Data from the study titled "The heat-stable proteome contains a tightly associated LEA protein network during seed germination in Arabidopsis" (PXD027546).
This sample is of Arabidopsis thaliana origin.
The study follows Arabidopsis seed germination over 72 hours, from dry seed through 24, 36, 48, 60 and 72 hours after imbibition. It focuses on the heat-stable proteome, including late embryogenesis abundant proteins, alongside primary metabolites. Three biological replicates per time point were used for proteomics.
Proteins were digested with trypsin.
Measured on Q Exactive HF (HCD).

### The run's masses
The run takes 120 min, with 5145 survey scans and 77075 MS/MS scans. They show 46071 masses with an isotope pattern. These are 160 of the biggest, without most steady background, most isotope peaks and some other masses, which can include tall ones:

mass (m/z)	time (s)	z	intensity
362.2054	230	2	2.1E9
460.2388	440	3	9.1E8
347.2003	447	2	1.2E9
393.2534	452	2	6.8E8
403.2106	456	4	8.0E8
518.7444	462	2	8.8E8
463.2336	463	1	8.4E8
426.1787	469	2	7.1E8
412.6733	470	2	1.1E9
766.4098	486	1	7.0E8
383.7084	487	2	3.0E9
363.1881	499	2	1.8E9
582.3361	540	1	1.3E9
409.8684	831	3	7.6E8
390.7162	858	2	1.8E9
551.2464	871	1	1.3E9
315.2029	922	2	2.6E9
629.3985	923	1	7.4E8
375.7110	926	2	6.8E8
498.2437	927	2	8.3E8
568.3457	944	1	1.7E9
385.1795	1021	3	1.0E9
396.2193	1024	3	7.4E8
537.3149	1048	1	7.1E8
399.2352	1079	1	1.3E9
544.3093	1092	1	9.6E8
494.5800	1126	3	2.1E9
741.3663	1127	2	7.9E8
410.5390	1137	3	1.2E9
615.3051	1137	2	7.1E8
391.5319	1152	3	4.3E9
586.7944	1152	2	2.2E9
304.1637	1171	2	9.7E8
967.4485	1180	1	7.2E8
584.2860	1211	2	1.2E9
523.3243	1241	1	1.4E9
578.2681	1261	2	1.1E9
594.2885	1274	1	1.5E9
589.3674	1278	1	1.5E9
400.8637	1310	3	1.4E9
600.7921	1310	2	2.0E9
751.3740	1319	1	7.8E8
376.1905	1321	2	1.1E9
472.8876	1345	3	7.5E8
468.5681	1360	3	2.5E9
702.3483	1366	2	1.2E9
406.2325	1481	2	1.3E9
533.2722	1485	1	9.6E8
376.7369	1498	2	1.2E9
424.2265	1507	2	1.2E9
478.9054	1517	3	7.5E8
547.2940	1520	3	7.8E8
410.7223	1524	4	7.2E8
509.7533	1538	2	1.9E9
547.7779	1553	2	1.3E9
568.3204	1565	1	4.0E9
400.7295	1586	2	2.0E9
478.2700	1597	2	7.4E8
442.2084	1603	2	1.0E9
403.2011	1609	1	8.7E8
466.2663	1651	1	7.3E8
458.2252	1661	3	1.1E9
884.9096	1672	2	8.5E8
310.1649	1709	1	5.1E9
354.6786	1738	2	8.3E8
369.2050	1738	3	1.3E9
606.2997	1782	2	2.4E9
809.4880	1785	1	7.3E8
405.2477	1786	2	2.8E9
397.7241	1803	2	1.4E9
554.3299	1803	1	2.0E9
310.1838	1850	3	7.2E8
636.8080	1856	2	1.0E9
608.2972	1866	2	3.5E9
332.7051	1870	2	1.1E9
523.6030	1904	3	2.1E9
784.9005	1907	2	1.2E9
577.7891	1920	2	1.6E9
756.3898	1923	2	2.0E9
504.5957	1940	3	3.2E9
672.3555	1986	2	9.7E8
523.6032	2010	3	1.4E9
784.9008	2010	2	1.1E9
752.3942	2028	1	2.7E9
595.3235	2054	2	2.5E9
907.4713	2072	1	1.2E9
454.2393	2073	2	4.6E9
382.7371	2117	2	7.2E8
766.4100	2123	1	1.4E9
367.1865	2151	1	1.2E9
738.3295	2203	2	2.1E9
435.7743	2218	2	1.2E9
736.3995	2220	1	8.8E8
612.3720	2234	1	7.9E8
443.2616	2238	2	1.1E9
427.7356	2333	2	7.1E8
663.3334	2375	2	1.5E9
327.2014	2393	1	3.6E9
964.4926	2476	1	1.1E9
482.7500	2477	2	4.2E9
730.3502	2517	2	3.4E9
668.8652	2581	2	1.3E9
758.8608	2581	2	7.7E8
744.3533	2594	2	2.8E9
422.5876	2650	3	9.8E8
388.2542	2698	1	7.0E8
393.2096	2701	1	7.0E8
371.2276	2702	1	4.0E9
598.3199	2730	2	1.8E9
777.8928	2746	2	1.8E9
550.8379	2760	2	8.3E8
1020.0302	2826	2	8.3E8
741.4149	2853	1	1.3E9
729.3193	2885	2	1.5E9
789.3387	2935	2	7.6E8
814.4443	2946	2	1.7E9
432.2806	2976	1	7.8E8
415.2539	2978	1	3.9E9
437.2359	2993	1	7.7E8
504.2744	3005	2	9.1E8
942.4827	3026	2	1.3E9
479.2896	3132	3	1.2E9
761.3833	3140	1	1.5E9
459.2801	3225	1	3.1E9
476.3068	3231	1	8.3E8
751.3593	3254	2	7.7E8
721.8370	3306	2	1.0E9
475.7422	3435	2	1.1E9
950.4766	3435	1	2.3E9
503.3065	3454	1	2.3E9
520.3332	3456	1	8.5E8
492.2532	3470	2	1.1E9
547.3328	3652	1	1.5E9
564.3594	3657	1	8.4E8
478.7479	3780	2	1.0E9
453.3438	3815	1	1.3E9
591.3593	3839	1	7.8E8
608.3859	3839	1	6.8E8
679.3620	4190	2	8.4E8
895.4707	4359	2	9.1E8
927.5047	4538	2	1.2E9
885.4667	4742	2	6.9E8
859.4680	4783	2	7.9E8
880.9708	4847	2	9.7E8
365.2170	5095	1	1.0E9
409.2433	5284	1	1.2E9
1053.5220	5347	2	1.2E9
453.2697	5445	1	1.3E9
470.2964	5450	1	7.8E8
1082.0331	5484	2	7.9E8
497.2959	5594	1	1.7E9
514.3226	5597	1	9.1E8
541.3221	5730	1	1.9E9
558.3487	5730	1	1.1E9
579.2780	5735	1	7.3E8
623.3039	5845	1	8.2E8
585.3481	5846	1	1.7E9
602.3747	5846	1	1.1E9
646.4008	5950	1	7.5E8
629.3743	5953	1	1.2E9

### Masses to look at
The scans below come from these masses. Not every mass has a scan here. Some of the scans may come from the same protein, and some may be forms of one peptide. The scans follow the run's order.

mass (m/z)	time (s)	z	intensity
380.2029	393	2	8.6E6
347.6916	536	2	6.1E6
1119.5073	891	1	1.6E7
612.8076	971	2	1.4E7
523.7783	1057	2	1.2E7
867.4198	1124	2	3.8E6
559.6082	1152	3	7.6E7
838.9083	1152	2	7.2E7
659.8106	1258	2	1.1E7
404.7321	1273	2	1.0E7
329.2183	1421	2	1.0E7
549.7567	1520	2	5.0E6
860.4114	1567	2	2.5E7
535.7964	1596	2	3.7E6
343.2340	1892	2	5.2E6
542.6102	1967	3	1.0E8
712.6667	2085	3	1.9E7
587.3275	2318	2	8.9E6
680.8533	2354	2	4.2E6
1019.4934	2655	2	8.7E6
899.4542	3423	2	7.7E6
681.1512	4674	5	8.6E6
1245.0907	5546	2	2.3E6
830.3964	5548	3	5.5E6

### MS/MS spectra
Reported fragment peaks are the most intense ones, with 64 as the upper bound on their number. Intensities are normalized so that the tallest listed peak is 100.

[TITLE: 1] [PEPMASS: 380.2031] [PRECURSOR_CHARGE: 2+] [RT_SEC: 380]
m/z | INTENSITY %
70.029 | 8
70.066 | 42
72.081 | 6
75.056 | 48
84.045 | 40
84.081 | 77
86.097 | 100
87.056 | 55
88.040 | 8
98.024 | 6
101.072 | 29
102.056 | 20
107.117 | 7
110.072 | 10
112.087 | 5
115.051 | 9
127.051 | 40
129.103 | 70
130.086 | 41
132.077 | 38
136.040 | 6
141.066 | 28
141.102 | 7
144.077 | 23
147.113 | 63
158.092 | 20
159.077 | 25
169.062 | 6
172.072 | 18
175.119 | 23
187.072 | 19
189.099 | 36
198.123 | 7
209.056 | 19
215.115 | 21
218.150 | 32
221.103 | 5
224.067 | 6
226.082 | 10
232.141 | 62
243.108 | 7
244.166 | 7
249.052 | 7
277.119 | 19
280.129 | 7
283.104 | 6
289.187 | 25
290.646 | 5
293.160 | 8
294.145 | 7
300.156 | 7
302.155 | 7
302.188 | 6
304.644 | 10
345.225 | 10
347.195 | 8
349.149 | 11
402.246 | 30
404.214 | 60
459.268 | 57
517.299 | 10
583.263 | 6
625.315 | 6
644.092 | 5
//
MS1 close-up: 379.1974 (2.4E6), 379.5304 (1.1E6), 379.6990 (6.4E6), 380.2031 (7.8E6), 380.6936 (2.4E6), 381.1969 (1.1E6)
Marked peaks:
m/z 147.113: y1
m/z 218.150: y2
m/z 289.187: y3
m/z 404.214: y4
m/z 517.299: y5
m/z 243.108: b2
m/z 129.103: y1-H2O
m/z 130.086: y1-NH3
m/z 226.082: b2-NH3
m/z 87.056: a1
m/z 215.115: a2
m/z 300.156: int(IDA)
m/z 84.045: immonium Q-NH3
m/z 84.081: immonium K-NH3
m/z 86.097: immonium L/I
m/z 88.040: immonium D
m/z 101.072: immonium Q
Assignment: NQIDAAK, 0.98

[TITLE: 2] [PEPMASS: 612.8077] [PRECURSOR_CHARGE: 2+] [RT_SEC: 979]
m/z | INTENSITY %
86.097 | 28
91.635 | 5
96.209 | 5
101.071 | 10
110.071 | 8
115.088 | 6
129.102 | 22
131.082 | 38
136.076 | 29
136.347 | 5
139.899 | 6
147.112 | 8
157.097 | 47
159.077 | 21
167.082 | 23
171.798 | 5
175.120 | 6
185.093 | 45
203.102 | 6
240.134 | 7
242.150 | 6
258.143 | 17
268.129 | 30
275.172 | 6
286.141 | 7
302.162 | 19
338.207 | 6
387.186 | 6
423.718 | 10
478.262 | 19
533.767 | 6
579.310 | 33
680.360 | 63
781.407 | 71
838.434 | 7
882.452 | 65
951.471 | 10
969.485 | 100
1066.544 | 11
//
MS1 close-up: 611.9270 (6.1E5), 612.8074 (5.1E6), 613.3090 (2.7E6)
Marked peaks:
m/z 175.120: y1
m/z 478.262: y4
m/z 579.310: y5
m/z 680.360: y6
m/z 781.407: y7
m/z 882.452: y8
m/z 969.485: y9
m/z 1066.544: y10
m/z 533.767: y10^2+
m/z 159.077: b2
m/z 951.471: y9-H2O
m/z 131.082: a2
m/z 157.097: int(PS-CO)
m/z 167.082: int(PS-H2O)
m/z 185.093: int(PS)
m/z 203.102: int(TT)
m/z 268.129: int(PST-H2O)
m/z 286.141: int(PST)
m/z 387.186: int(PSTT)
Assignment: SAPSTTTTTTTR, 0.99

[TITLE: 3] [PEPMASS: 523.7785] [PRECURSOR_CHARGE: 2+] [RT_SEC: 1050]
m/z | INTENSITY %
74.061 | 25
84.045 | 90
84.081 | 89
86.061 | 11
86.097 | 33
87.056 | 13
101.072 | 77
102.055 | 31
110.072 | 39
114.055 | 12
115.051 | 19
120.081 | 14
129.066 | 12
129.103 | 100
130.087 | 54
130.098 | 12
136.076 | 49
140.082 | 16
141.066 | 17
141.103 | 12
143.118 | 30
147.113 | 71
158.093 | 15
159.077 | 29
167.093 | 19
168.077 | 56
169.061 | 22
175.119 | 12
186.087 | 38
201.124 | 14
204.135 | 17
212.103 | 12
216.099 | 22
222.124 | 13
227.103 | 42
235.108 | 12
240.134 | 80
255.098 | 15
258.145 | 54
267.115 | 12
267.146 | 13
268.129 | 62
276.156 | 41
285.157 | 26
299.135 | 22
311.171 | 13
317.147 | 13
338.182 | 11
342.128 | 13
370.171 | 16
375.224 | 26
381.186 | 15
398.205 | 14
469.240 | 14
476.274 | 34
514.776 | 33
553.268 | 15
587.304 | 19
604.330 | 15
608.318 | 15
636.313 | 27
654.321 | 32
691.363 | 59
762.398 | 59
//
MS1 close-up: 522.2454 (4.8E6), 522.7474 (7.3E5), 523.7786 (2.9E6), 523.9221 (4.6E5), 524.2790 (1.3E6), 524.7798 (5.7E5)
Marked peaks:
m/z 147.113: y1
m/z 276.156: y2
m/z 375.224: y3
m/z 476.274: y4
m/z 604.330: y5
m/z 691.363: y6
m/z 762.398: y7
m/z 186.087: b2
m/z 285.157: b3
m/z 129.103: y1-H2O
m/z 130.087: y1-NH3
m/z 258.145: y2-H2O
m/z 587.304: y5-NH3
m/z 168.077: b2-H2O
m/z 169.061: b2-NH3
m/z 267.146: b3-H2O
m/z 268.129: b3-NH3
m/z 338.182: b4-H2O
m/z 553.268: b6-H2O
m/z 654.321: b7-H2O
m/z 101.072: a1
m/z 158.093: a2
m/z 514.776: p-H2O^2+
m/z 141.066: int(AS-H2O)
m/z 159.077: int(AS)
m/z 201.124: int(TV)
m/z 216.099: int(SQ)
m/z 299.135: int(SQT-H2O)
m/z 317.147: int(SQT)
m/z 74.061: immonium T
m/z 84.045: immonium E-H2O
m/z 84.081: immonium K-NH3
m/z 102.055: immonium E
Assignment: QGVASQTVEK, 0.99

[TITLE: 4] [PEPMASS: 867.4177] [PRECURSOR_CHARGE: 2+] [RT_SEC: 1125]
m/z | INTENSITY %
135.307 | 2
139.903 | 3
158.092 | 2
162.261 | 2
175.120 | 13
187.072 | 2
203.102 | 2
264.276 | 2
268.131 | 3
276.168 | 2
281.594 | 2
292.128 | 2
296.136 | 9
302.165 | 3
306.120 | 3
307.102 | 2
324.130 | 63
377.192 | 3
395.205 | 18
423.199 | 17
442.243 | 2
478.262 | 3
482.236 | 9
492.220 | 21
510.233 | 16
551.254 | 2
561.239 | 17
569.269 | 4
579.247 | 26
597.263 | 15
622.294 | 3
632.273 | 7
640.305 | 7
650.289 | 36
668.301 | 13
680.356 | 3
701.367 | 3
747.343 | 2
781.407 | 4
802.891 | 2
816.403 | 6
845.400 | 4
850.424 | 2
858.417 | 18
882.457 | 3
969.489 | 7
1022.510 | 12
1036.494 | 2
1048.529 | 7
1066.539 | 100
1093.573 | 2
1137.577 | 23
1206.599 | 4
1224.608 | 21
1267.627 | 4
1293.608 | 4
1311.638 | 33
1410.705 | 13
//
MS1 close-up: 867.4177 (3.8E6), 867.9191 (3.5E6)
Relative to scan 2, the neutral mass is about 509.22 Da heavier. The peaks in common include scan 2's y1, y4, y6, y7, y8, y9 and y10. Shifted by that mass: that scan's b2 to 668.301 (b6 here).
Marked peaks:
m/z 175.120: y1
m/z 276.168: y2
m/z 478.262: y4
m/z 680.356: y6
m/z 781.407: y7
m/z 882.457: y8
m/z 969.489: y9
m/z 1066.539: y10
m/z 1137.577: y11
m/z 1224.608: y12
m/z 1311.638: y13
m/z 1410.705: y14
m/z 187.072: b1
m/z 324.130: b2
m/z 423.199: b3
m/z 510.233: b4
m/z 597.263: b5
m/z 668.301: b6
m/z 158.092: y1-NH3
m/z 1048.529: y10-H2O
m/z 1206.599: y12-H2O
m/z 306.120: b2-H2O
m/z 492.220: b4-H2O
m/z 579.247: b5-H2O
m/z 650.289: b6-H2O
m/z 747.343: b7-H2O
m/z 569.269: b11-H2O^2+
m/z 296.136: a2
m/z 395.205: a3
m/z 482.236: a4
m/z 640.305: a6
m/z 858.417: p-H2O^2+
m/z 203.102: int(TT)
Assignment: (cam)-EHVSSAPSTTTTTTTR, 0.75

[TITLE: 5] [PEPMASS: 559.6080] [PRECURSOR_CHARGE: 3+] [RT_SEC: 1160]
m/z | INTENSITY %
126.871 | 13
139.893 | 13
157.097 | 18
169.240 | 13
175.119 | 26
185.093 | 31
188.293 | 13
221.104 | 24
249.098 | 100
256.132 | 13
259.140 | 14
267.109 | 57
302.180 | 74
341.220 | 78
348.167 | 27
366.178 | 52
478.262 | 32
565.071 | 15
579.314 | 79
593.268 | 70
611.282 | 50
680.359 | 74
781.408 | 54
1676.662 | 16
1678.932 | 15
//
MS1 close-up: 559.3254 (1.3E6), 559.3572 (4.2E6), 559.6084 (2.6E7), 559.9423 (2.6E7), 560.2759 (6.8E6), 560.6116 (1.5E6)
Against scan 2, the neutral mass is about 452.20 Da heavier. The peaks in common include scan 2's y1, y4, y5, y6 and y7. Moved by the same mass: scan 2's b2 to 611.282 (b6 here).
Marked peaks:
m/z 175.119: y1
m/z 478.262: y4
m/z 579.314: y5
m/z 680.359: y6
m/z 781.408: y7
m/z 267.109: b2
m/z 366.178: b3
m/z 611.282: b6
m/z 259.140: y2-NH3
m/z 249.098: b2-H2O
m/z 348.167: b3-H2O
m/z 593.268: b6-H2O
m/z 157.097: int(PS-CO)
m/z 185.093: int(PS)
m/z 256.132: int(SAP)
Assignment: EHVSSAPSTTTTTTTR, 0.99

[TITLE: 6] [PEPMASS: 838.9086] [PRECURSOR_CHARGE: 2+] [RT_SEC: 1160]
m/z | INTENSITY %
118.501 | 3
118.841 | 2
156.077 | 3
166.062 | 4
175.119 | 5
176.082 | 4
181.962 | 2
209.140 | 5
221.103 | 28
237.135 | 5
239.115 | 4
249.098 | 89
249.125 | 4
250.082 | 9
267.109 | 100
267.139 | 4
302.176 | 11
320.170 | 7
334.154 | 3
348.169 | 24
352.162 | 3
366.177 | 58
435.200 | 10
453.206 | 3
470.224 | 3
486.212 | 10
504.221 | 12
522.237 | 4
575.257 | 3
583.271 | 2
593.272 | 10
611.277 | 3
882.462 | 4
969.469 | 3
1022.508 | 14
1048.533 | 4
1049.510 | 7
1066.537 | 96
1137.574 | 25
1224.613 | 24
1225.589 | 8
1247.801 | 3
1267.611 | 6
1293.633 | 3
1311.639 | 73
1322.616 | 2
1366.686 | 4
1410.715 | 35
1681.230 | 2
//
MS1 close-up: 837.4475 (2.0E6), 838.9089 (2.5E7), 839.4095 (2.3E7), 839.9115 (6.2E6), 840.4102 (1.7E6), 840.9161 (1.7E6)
The same neutral mass as scan 5, in a different charge state and at about the same time. Recurring here: scan 5's b2, b3, b6 and y1.
Marked peaks:
m/z 175.119: y1
m/z 882.462: y8
m/z 1066.537: y10
m/z 1137.574: y11
m/z 1224.613: y12
m/z 1311.639: y13
m/z 1410.715: y14
m/z 267.109: b2
m/z 366.177: b3
m/z 453.206: b4
m/z 611.277: b6
m/z 1048.533: y10-H2O
m/z 1049.510: y10-NH3
m/z 1293.633: y13-H2O
m/z 249.098: b2-H2O
m/z 348.169: b3-H2O
m/z 435.200: b4-H2O
m/z 522.237: b5-H2O
m/z 593.272: b6-H2O
m/z 239.115: a2
m/z 209.140: int(HV-CO)
m/z 237.135: int(HV)
Assignment: EHVSSAPSTTTTTTTR, 0.99

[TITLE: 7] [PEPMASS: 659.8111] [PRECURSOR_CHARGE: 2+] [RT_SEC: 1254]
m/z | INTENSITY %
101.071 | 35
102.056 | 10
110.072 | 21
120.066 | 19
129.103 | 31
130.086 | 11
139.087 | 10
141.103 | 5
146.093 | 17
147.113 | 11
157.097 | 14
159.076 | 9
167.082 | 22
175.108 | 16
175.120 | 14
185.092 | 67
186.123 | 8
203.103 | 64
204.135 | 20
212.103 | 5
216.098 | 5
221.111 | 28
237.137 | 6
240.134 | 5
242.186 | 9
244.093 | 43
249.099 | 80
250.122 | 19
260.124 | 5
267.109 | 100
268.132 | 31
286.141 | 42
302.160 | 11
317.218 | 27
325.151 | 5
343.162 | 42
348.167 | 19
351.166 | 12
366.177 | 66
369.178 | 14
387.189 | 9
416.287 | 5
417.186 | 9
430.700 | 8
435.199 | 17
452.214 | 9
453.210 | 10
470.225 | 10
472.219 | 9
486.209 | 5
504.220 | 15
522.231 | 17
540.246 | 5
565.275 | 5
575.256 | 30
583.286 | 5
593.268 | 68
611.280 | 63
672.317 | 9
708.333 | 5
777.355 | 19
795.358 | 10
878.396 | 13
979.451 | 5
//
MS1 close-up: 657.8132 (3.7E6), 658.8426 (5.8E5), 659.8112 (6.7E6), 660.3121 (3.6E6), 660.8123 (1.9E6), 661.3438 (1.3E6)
Compared with scan 5, this peptide measures about 358.19 Da lighter. Shared peaks include scan 5's b2, b3 and b6. Shifted by that mass: scan 5's y4 to 120.066 (y1 here).
Marked peaks:
m/z 120.066: y1
m/z 221.111: y2
m/z 267.109: b2
m/z 366.177: b3
m/z 453.210: b4
m/z 540.246: b5
m/z 611.280: b6
m/z 708.333: b7
m/z 795.358: b8
m/z 203.103: y2-H2O
m/z 249.099: b2-H2O
m/z 348.167: b3-H2O
m/z 435.199: b4-H2O
m/z 522.231: b5-H2O
m/z 593.268: b6-H2O
m/z 777.355: b8-H2O
m/z 878.396: b9-H2O
m/z 979.451: b10-H2O
m/z 102.056: a1
m/z 583.286: a6
m/z 157.097: int(PS-CO)
m/z 159.076: int(SA)
m/z 167.082: int(PS-H2O)
m/z 185.092: int(PS)
m/z 237.137: int(HV)
m/z 268.132: int(PST-H2O)
m/z 286.141: int(PST)
m/z 343.162: int(SSAP)
m/z 387.189: int(PSTT)
m/z 110.072: immonium H
Assignment: EHVSSAPSTTTTT, 0.99

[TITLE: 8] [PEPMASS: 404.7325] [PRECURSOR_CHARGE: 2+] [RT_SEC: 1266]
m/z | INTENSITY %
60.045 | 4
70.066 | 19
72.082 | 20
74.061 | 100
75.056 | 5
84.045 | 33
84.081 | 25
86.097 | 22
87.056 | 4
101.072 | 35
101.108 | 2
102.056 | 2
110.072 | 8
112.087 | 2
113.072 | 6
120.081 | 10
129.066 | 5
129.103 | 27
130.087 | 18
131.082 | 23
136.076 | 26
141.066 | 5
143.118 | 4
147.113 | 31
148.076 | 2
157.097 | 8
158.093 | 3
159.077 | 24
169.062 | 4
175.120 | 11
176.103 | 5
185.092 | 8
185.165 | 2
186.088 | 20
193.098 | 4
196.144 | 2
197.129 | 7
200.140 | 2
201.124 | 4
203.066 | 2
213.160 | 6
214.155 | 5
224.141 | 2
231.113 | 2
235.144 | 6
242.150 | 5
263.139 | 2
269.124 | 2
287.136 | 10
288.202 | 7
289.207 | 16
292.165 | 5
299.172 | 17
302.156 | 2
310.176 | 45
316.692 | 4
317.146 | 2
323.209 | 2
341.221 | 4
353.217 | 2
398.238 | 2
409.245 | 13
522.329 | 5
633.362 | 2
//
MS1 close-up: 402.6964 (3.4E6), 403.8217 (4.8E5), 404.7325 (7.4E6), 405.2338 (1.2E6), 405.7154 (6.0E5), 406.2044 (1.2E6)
Marked peaks:
m/z 147.113: y1
m/z 310.176: y2
m/z 409.245: y3
m/z 522.329: y4
m/z 159.077: b2
m/z 287.136: b3
m/z 129.103: y1-H2O
m/z 130.087: y1-NH3
m/z 292.165: y2-H2O
m/z 633.362: y5-NH3
m/z 141.066: b2-H2O
m/z 269.124: b3-H2O
m/z 74.061: a1
m/z 131.082: a2
m/z 158.093: int(GQ-CO)
m/z 185.165: int(IV-CO)
m/z 186.088: int(GQ)
m/z 213.160: int(IV)
m/z 214.155: int(QI-CO)
m/z 235.144: int(VY-CO)
m/z 242.150: int(QI)
m/z 263.139: int(VY)
m/z 299.172: int(GQI)
m/z 341.221: int(QIV)
m/z 398.238: int(GQIV)
m/z 72.082: immonium V
m/z 84.045: immonium Q-NH3
m/z 84.081: immonium K-NH3
m/z 86.097: immonium L/I
m/z 101.072: immonium Q
m/z 101.108: immonium K
m/z 136.076: immonium Y
Assignment: TGQIVYK, 0.80

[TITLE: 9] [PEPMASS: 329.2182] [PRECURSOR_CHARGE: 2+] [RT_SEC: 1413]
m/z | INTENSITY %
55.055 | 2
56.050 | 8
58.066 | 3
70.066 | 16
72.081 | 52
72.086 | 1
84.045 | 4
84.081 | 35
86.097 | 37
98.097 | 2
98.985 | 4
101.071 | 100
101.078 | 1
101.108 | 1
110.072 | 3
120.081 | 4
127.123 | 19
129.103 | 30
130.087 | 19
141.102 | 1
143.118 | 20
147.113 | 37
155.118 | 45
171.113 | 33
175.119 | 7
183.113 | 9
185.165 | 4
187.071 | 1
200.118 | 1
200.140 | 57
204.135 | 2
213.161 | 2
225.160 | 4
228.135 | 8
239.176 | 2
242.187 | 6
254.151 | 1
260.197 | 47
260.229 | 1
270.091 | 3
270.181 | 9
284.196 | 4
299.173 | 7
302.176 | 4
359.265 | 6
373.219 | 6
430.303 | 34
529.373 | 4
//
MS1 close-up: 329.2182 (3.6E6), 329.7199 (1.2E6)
Marked peaks:
m/z 147.113: y1
m/z 260.197: y2
m/z 359.265: y3
m/z 430.303: y4
m/z 171.113: b2
m/z 228.135: b3
m/z 299.173: b4
m/z 129.103: y1-H2O
m/z 130.087: y1-NH3
m/z 242.187: y2-H2O
m/z 143.118: a2
m/z 200.140: a3
m/z 185.165: int(VL-CO)
m/z 213.161: int(VL)
m/z 284.196: int(AVL)
m/z 72.081: immonium V
m/z 84.081: immonium K-NH3
m/z 86.097: immonium L/I
m/z 101.108: immonium K
Assignment: GLGAVLK, 0.80

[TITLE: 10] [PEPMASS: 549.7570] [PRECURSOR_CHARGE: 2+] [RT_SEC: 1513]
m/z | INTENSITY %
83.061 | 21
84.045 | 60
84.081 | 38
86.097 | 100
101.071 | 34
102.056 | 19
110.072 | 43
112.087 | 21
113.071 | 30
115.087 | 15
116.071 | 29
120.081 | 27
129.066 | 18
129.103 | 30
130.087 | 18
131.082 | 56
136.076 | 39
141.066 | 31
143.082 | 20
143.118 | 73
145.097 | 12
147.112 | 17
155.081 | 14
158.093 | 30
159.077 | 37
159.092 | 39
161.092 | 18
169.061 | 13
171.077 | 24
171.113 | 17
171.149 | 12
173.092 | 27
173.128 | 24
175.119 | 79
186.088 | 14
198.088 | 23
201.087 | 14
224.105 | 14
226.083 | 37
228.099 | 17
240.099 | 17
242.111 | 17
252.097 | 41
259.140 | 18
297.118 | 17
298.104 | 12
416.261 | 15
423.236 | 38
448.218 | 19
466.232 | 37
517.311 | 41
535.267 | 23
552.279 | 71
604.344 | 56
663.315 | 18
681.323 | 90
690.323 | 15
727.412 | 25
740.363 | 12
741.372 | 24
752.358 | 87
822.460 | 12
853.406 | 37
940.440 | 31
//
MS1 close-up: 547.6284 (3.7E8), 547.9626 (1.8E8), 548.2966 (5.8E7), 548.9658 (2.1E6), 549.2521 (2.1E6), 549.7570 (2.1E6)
Marked peaks:
m/z 175.119: y1
m/z 423.236: y3
m/z 552.279: y4
m/z 681.323: y5
m/z 752.358: y6
m/z 853.406: y7
m/z 940.440: y8
m/z 159.077: b2
m/z 158.093: y1-NH3
m/z 259.140: y2-NH3
m/z 663.315: y5-H2O
m/z 141.066: b2-H2O
m/z 228.099: b3-H2O
m/z 131.082: a2
m/z 84.045: immonium E-H2O
m/z 102.056: immonium E
m/z 112.087: immonium R-NH3
m/z 120.081: immonium F
Assignment: ASSTAEEFTR, 0.99

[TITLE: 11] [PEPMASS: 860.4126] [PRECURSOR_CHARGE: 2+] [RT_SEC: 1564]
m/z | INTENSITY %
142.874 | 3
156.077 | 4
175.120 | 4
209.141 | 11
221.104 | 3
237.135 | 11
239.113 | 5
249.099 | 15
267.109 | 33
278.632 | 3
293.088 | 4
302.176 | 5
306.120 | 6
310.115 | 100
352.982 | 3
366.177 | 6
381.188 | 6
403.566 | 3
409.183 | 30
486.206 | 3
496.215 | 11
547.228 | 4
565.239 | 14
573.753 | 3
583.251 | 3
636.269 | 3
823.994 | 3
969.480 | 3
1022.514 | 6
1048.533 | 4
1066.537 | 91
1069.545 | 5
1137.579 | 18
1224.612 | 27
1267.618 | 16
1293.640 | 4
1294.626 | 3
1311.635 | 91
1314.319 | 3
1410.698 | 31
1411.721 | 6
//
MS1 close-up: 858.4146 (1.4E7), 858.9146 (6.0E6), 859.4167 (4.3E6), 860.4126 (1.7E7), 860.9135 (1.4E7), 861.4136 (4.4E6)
Marked peaks:
m/z 175.120: y1
m/z 969.480: y9
m/z 1066.537: y10
m/z 1137.579: y11
m/z 1224.612: y12
m/z 1311.635: y13
m/z 1410.698: y14
m/z 310.115: b2
m/z 409.183: b3
m/z 496.215: b4
m/z 583.251: b5
m/z 1048.533: y10-H2O
m/z 1293.640: y13-H2O
m/z 1294.626: y13-NH3
m/z 565.239: b5-H2O
m/z 636.269: b6-H2O
m/z 381.188: a3
m/z 209.141: int(HV-CO)
m/z 237.135: int(HV)
Assignment: (carb)-EHVSSAPSTTTTTTTR, 0.40

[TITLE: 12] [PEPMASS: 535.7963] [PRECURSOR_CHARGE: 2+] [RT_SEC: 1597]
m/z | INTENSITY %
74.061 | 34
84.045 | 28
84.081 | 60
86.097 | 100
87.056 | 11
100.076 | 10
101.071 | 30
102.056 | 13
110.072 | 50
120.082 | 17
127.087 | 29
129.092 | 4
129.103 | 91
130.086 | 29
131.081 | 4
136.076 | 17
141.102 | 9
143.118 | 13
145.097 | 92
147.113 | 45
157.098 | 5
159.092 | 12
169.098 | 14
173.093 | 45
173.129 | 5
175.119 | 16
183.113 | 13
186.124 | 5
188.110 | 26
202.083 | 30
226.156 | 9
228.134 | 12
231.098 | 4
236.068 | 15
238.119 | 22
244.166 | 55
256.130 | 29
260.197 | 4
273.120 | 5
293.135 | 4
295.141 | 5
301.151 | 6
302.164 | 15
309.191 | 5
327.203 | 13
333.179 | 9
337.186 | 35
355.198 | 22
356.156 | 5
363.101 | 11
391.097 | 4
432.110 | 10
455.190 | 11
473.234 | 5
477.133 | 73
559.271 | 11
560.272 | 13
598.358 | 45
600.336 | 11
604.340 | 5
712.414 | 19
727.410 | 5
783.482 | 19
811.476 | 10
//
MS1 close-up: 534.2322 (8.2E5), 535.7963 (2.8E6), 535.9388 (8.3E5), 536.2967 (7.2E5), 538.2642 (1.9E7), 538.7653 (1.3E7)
Marked peaks:
m/z 147.113: y1
m/z 244.166: y2
m/z 598.358: y6
m/z 811.476: y8
m/z 173.093: b2
m/z 473.234: b5
m/z 129.103: y1-H2O
m/z 130.086: y1-NH3
m/z 226.156: y2-H2O
m/z 356.156: b4-H2O
m/z 74.061: a1
m/z 145.097: a2
m/z 238.119: int(PAS-H2O)
m/z 256.130: int(PAS)
m/z 273.120: int(ASN)
m/z 301.151: int(SNV)
m/z 355.198: int(VPAS)
m/z 84.081: immonium K-NH3
m/z 87.056: immonium N
Assignment: TASNVPASVPK, 0.99

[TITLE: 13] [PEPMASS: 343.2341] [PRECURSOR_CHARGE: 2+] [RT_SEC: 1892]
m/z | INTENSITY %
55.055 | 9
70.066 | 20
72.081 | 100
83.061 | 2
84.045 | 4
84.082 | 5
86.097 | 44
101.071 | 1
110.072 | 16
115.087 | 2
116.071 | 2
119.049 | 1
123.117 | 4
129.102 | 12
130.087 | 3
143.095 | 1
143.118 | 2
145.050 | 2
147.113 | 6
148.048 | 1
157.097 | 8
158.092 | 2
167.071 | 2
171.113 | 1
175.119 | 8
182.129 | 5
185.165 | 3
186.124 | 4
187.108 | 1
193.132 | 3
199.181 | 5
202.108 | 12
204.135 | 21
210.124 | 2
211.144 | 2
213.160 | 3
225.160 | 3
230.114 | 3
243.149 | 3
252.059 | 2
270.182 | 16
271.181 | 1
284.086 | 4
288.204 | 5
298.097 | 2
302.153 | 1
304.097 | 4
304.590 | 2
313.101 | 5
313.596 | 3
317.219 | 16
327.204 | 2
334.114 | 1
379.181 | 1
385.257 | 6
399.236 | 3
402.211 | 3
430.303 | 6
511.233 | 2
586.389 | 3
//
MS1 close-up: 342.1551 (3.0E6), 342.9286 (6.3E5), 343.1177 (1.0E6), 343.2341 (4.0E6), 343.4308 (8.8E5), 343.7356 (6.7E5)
Marked peaks:
m/z 147.113: y1
m/z 204.135: y2
m/z 317.219: y3
m/z 430.303: y4
m/z 586.389: y6
m/z 157.097: b2
m/z 130.087: y1-NH3
m/z 186.124: y2-H2O
m/z 187.108: y2-NH3
m/z 129.102: a2
m/z 143.118: int(IG-CO)
m/z 171.113: int(IG)
m/z 185.165: int(VI-CO)
m/z 213.160: int(VI)
m/z 270.182: int(GVI)
m/z 72.081: immonium V
m/z 84.082: immonium K-NH3
m/z 86.097: immonium L/I
Assignment: VGVIIGK, 0.99

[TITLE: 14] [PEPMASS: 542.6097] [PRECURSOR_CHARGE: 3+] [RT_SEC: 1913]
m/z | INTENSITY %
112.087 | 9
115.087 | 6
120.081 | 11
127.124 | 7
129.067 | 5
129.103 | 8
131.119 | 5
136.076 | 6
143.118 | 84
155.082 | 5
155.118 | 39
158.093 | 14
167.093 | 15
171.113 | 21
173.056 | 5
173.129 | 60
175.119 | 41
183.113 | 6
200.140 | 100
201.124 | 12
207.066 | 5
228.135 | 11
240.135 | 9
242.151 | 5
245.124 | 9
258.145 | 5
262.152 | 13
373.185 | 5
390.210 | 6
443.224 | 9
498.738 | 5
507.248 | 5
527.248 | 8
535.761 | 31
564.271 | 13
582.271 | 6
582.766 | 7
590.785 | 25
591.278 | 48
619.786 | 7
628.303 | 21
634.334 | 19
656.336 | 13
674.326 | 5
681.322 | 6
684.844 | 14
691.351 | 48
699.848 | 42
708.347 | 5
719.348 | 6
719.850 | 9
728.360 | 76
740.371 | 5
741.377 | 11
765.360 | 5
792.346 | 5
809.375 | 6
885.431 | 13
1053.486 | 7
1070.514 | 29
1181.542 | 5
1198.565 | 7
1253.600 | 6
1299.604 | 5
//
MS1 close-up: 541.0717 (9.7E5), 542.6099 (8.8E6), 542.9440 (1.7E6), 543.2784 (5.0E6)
Marked peaks:
m/z 175.119: y1
m/z 245.124: y3^2+
m/z 674.326: y5
m/z 699.848: y11^2+
m/z 129.067: b2
m/z 228.135: b3
m/z 158.093: y1-NH3
m/z 740.371: y12-H2O^2+
m/z 582.271: b6-H2O
m/z 200.140: a3
m/z 112.087: immonium R-NH3
Assignment: GAVDAWVRPANE(cam)QR, 0.25

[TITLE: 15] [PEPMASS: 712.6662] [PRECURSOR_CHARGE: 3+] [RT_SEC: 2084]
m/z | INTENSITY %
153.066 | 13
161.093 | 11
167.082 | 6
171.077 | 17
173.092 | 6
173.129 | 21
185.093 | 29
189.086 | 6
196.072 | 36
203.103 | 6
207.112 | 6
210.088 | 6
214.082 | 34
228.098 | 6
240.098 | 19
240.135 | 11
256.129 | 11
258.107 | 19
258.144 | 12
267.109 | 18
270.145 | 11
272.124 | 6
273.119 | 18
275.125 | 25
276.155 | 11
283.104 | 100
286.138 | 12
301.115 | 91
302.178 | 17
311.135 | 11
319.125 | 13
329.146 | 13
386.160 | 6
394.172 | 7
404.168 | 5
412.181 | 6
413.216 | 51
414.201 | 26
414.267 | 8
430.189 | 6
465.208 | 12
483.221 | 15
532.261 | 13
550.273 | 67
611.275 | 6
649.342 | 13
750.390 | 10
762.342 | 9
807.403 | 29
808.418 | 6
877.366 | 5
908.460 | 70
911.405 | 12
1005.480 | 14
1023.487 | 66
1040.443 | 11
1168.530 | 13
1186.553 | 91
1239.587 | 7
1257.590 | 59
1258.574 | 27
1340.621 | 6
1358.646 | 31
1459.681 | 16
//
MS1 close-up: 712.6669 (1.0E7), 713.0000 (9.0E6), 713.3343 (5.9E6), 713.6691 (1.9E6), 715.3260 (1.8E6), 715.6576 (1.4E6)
Marked peaks:
m/z 276.155: y2
m/z 203.103: y3^2+
m/z 1459.681: y12
m/z 258.107: b3
m/z 329.146: b4
m/z 386.160: b5
m/z 258.144: y2-H2O
m/z 240.098: b3-H2O
m/z 311.135: b4-H2O
Assignment: ADAAGTTSDLYM(ox)AYKGPEEK at M+2, 0.50

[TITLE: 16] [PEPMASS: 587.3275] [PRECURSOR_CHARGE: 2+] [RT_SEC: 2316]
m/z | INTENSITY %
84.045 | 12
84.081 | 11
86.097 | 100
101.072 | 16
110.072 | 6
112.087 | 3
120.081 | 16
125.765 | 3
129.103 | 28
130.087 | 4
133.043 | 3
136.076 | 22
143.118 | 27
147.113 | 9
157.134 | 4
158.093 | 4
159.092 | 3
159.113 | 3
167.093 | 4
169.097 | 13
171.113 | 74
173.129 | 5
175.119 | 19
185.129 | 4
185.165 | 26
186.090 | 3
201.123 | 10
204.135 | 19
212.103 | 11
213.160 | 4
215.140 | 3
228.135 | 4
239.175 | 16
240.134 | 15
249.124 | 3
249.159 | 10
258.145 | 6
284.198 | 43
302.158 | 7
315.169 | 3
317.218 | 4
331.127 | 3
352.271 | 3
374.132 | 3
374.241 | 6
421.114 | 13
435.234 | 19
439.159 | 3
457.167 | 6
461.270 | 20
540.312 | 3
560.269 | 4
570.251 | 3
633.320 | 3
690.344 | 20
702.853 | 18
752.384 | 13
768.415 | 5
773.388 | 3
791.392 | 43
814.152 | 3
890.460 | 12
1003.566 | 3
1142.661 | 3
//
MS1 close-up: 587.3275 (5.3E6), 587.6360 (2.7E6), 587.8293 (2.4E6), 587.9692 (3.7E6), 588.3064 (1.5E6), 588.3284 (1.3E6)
Marked peaks:
m/z 147.113: y1
m/z 204.135: y2
m/z 317.218: y3
m/z 374.241: y4
m/z 461.270: y5
m/z 633.320: y7
m/z 690.344: y8
m/z 791.392: y9
m/z 890.460: y10
m/z 171.113: b2
m/z 284.198: b3
m/z 129.103: y1-H2O
m/z 130.087: y1-NH3
m/z 773.388: y9-H2O
m/z 143.118: a2
m/z 157.134: int(AL-CO)
m/z 173.129: int(VT-CO)
m/z 185.129: int(AL)
m/z 185.165: int(LV-CO)
m/z 201.123: int(VT)
m/z 213.160: int(LV)
m/z 228.135: int(GIG)
m/z 240.134: int(VTG-H2O)
m/z 258.145: int(VTG)
m/z 315.169: int(VTGG)
m/z 331.127: int(TGGD)
m/z 84.081: immonium K-NH3
m/z 86.097: immonium L/I
Assignment: VALVTGGDSGIGK, 0.99

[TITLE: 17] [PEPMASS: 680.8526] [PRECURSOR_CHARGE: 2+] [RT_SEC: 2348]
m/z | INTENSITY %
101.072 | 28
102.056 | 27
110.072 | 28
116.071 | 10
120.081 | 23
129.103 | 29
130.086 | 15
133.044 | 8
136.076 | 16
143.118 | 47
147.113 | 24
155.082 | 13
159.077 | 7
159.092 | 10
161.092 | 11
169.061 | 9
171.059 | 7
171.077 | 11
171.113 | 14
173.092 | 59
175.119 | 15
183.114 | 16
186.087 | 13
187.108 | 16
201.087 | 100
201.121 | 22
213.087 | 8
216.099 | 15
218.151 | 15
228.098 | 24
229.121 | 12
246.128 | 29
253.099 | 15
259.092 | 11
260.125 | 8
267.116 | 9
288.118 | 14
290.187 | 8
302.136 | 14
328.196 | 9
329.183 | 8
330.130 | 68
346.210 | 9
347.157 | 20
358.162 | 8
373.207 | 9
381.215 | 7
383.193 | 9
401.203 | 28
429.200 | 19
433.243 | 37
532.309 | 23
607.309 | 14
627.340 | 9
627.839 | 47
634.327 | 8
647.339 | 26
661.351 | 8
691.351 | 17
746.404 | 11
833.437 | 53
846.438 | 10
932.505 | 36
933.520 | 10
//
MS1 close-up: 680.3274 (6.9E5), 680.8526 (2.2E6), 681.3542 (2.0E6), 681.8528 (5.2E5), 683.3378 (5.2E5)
Marked peaks:
m/z 147.113: y1
m/z 218.151: y2
m/z 346.210: y3
m/z 433.243: y4
m/z 532.309: y5
m/z 647.339: y6
m/z 746.404: y7
m/z 833.437: y8
m/z 932.505: y9
m/z 201.087: b2
m/z 330.130: b3
m/z 429.200: b4
m/z 129.103: y1-H2O
m/z 130.086: y1-NH3
m/z 201.121: y2-NH3
m/z 328.196: y3-H2O
m/z 329.183: y3-NH3
m/z 173.092: a2
m/z 302.136: a3
m/z 401.203: a4
m/z 187.108: int(VS)
m/z 216.099: int(SQ)
m/z 259.092: int(EE)
m/z 358.162: int(EEV)
m/z 101.072: immonium Q
m/z 102.056: immonium E
Assignment: AEEVVSVDVSQAK, 0.99

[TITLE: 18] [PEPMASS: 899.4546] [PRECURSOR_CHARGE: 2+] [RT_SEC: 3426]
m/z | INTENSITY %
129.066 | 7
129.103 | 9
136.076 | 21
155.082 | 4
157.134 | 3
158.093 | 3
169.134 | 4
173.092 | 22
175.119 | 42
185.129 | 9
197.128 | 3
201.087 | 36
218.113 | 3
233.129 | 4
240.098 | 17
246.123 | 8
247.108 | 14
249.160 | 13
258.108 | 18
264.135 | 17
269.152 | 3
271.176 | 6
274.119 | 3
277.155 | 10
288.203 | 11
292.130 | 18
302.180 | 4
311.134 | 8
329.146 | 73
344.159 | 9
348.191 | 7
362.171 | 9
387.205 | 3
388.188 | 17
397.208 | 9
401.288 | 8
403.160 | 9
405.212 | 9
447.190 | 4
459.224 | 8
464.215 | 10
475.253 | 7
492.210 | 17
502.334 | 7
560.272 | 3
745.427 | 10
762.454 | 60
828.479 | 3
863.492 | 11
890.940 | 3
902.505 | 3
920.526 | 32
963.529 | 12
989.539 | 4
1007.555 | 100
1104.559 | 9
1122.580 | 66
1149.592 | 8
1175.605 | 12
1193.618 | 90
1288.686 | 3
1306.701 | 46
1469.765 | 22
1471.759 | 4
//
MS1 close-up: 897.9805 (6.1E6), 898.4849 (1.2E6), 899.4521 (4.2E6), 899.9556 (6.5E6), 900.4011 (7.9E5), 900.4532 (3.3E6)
Marked peaks:
m/z 175.119: y1
m/z 288.203: y2
m/z 401.288: y3
m/z 502.334: y4
m/z 762.454: y6
m/z 863.492: y7
m/z 920.526: y8
m/z 1007.555: y9
m/z 1122.580: y10
m/z 1193.618: y11
m/z 1306.701: y12
m/z 1469.765: y13
m/z 201.087: b2
m/z 329.146: b3
m/z 492.210: b4
m/z 158.093: y1-NH3
m/z 271.176: y2-NH3
m/z 745.427: y6-NH3
m/z 902.505: y8-H2O
m/z 989.539: y9-H2O
m/z 1175.605: y11-H2O
m/z 1288.686: y12-H2O
m/z 311.134: b3-H2O
m/z 173.092: a2
m/z 464.215: a4
m/z 890.940: p-NH3^2+
m/z 157.134: int(LA-CO)
m/z 185.129: int(LA)
m/z 240.098: int(EQ-H2O)
m/z 249.160: int(YL-CO)
m/z 258.108: int(EQ)
m/z 264.135: int(QY-CO)
m/z 277.155: int(YL)
m/z 292.130: int(QY)
m/z 344.159: int(TPY-H2O)
m/z 348.191: int(YLA)
m/z 362.171: int(TPY)
m/z 405.212: int(QYL)
m/z 475.253: int(PYTI)
m/z 136.076: immonium Y
Assignment: AEQYLADSGTPYTIIR, 0.99

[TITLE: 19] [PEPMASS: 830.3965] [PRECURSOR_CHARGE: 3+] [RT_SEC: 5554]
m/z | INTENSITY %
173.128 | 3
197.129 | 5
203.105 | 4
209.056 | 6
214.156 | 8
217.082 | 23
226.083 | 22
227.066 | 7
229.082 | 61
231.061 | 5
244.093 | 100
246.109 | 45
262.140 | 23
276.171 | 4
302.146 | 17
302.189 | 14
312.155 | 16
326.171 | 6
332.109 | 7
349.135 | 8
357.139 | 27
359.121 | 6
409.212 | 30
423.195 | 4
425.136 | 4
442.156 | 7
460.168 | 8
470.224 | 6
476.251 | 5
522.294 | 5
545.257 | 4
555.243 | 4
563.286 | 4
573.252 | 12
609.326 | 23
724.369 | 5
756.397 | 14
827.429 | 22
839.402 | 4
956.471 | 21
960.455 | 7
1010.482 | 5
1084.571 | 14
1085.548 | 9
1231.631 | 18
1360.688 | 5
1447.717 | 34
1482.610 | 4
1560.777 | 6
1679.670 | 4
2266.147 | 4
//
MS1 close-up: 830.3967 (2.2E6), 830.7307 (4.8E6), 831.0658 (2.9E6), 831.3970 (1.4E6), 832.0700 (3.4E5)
Marked peaks:
m/z 262.140: y2
m/z 409.212: y3
m/z 522.294: y4
m/z 609.326: y5
m/z 756.397: y6
m/z 827.429: y7
m/z 956.471: y8
m/z 1084.571: y9
m/z 1231.631: y10
m/z 1360.688: y11
m/z 1447.717: y12
m/z 724.369: y12^2+
m/z 1560.777: y13
m/z 1010.482: y17^2+
m/z 229.082: b2
m/z 357.139: b3
m/z 470.224: b4
m/z 217.082: int(TD)
m/z 231.061: int(DD)
m/z 244.093: int(DQ)
m/z 276.171: int(FK)
m/z 332.109: int(TDD)
m/z 359.121: int(DDQ)
m/z 460.168: int(TDDQ)
m/z 476.251: int(FKEA)
Assignment: (ac)-ADQLTDDQISEFKEAFSLFDK, 0.99

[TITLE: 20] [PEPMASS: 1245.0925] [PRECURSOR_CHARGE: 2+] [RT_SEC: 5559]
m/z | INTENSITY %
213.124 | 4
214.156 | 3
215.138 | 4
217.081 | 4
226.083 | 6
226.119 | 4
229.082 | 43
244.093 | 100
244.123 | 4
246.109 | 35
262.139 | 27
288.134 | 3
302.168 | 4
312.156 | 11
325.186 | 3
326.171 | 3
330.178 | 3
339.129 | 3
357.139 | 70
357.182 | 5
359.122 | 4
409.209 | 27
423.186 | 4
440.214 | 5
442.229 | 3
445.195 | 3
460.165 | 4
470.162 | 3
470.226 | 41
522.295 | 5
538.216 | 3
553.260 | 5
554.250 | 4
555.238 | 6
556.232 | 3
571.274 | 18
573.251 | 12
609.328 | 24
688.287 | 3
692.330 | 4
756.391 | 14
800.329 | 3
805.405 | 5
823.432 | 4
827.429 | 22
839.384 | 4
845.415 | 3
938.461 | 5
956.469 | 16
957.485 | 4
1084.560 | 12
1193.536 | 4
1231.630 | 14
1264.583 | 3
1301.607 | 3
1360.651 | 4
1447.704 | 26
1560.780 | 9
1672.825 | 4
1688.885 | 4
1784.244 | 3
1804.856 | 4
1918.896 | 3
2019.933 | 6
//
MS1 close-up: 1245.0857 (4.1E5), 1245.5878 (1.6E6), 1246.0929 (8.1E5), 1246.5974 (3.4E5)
The same neutral mass as scan 19, at another charge and at about the same time. Shared peaks include that scan's y5, y6, y7, y8, y9, y10, y12 and y13.
Marked peaks:
m/z 262.139: y2
m/z 409.209: y3
m/z 522.295: y4
m/z 609.328: y5
m/z 756.391: y6
m/z 827.429: y7
m/z 956.469: y8
m/z 1084.560: y9
m/z 1231.630: y10
m/z 1447.704: y12
m/z 1560.780: y13
m/z 1688.885: y14
m/z 1918.896: y16
m/z 2019.933: y17
m/z 229.082: b2
m/z 357.139: b3
m/z 470.226: b4
m/z 571.274: b5
m/z 938.461: y8-H2O
m/z 339.129: b3-H2O
m/z 553.260: b5-H2O
m/z 554.250: b5-NH3
m/z 442.229: a4
m/z 215.138: int(LT)
m/z 217.081: int(TD)
m/z 244.093: int(DQ)
m/z 359.122: int(DDQ)
m/z 445.195: int(LTDD)
m/z 460.165: int(TDDQ)
Assignment: (ac)-ADQLTDDQISEFKEAFSLFDK, 0.99

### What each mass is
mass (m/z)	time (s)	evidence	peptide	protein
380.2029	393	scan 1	NQIDAAK	At5g02240 (or a close relative)
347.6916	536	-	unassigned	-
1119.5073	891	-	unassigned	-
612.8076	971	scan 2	SAPSTTTTTTTR	LEA7
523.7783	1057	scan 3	QGVASQTVEK	Uncharacterized protein (A0MFP2)
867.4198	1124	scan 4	(cam)-EHVSSAPSTTTTTTTR (uncertain)	LEA7, if the peptide is right
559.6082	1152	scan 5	EHVSSAPSTTTTTTTR	LEA7
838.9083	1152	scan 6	EHVSSAPSTTTTTTTR	LEA7
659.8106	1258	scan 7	EHVSSAPSTTTTT	LEA7
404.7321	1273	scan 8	TGQIVYK (uncertain)	At5g02240 (or a close relative), if the peptide is right
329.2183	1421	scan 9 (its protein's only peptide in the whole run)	GLGAVLK (uncertain)	DVL4, if the peptide is right (rests on one peptide)
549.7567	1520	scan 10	ASSTAEEFTR	Uncharacterized protein (A0MFP2)
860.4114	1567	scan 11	(carb)-EHVSSAPSTTTTTTTR (only a guess)	LEA7, if the peptide is right
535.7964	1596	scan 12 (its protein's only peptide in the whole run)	TASNVPASVPK	EIF4G (rests on one peptide)
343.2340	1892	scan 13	VGVIIGK	hypothetical protein (A0A7G2EB68)
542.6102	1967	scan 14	GAVDAWVRPANE(cam)QR (only a guess)	EIF4B1, if the peptide is right
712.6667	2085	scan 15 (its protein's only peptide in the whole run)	ADAAGTTSDLYM(ox)AYKGPEEK at M+2 (only a guess)	EIF4G, if the peptide is right (rests on one peptide)
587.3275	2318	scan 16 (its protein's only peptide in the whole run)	VALVTGGDSGIGK	At3g05260 (rests on one peptide)
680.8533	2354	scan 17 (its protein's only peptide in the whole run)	AEEVVSVDVSQAK	STR18 (rests on one peptide)
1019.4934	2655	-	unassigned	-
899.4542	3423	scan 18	AEQYLADSGTPYTIIR	At5g02240
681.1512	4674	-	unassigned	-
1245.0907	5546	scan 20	(ac)-ADQLTDDQISEFKEAFSLFDK	CAM2 (or a close relative)
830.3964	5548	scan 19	(ac)-ADQLTDDQISEFKEAFSLFDK	CAM2 (or a close relative)

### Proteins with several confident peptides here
- Scans 1 and 18: 2 peptides of Uncharacterized protein At5g02240 (At5g02240, Q94EG6). These scans cover residues 115-121 and 158-173 of its 253 residues. 1 of the peptides could also come from a close relative. Scan 8 may belong here too.
- Scans 2, 5, 6 and 7: 3 peptides of Late embryogenesis abundant protein 7 (LEA7, Q96270). These scans cover residues 149-164 of its 169 residues. Scans 4 and 11 may belong here too.
- Scans 3 and 10: 2 peptides of Uncharacterized protein (A0MFP2). These scans cover residues 40-59 of its 113 residues.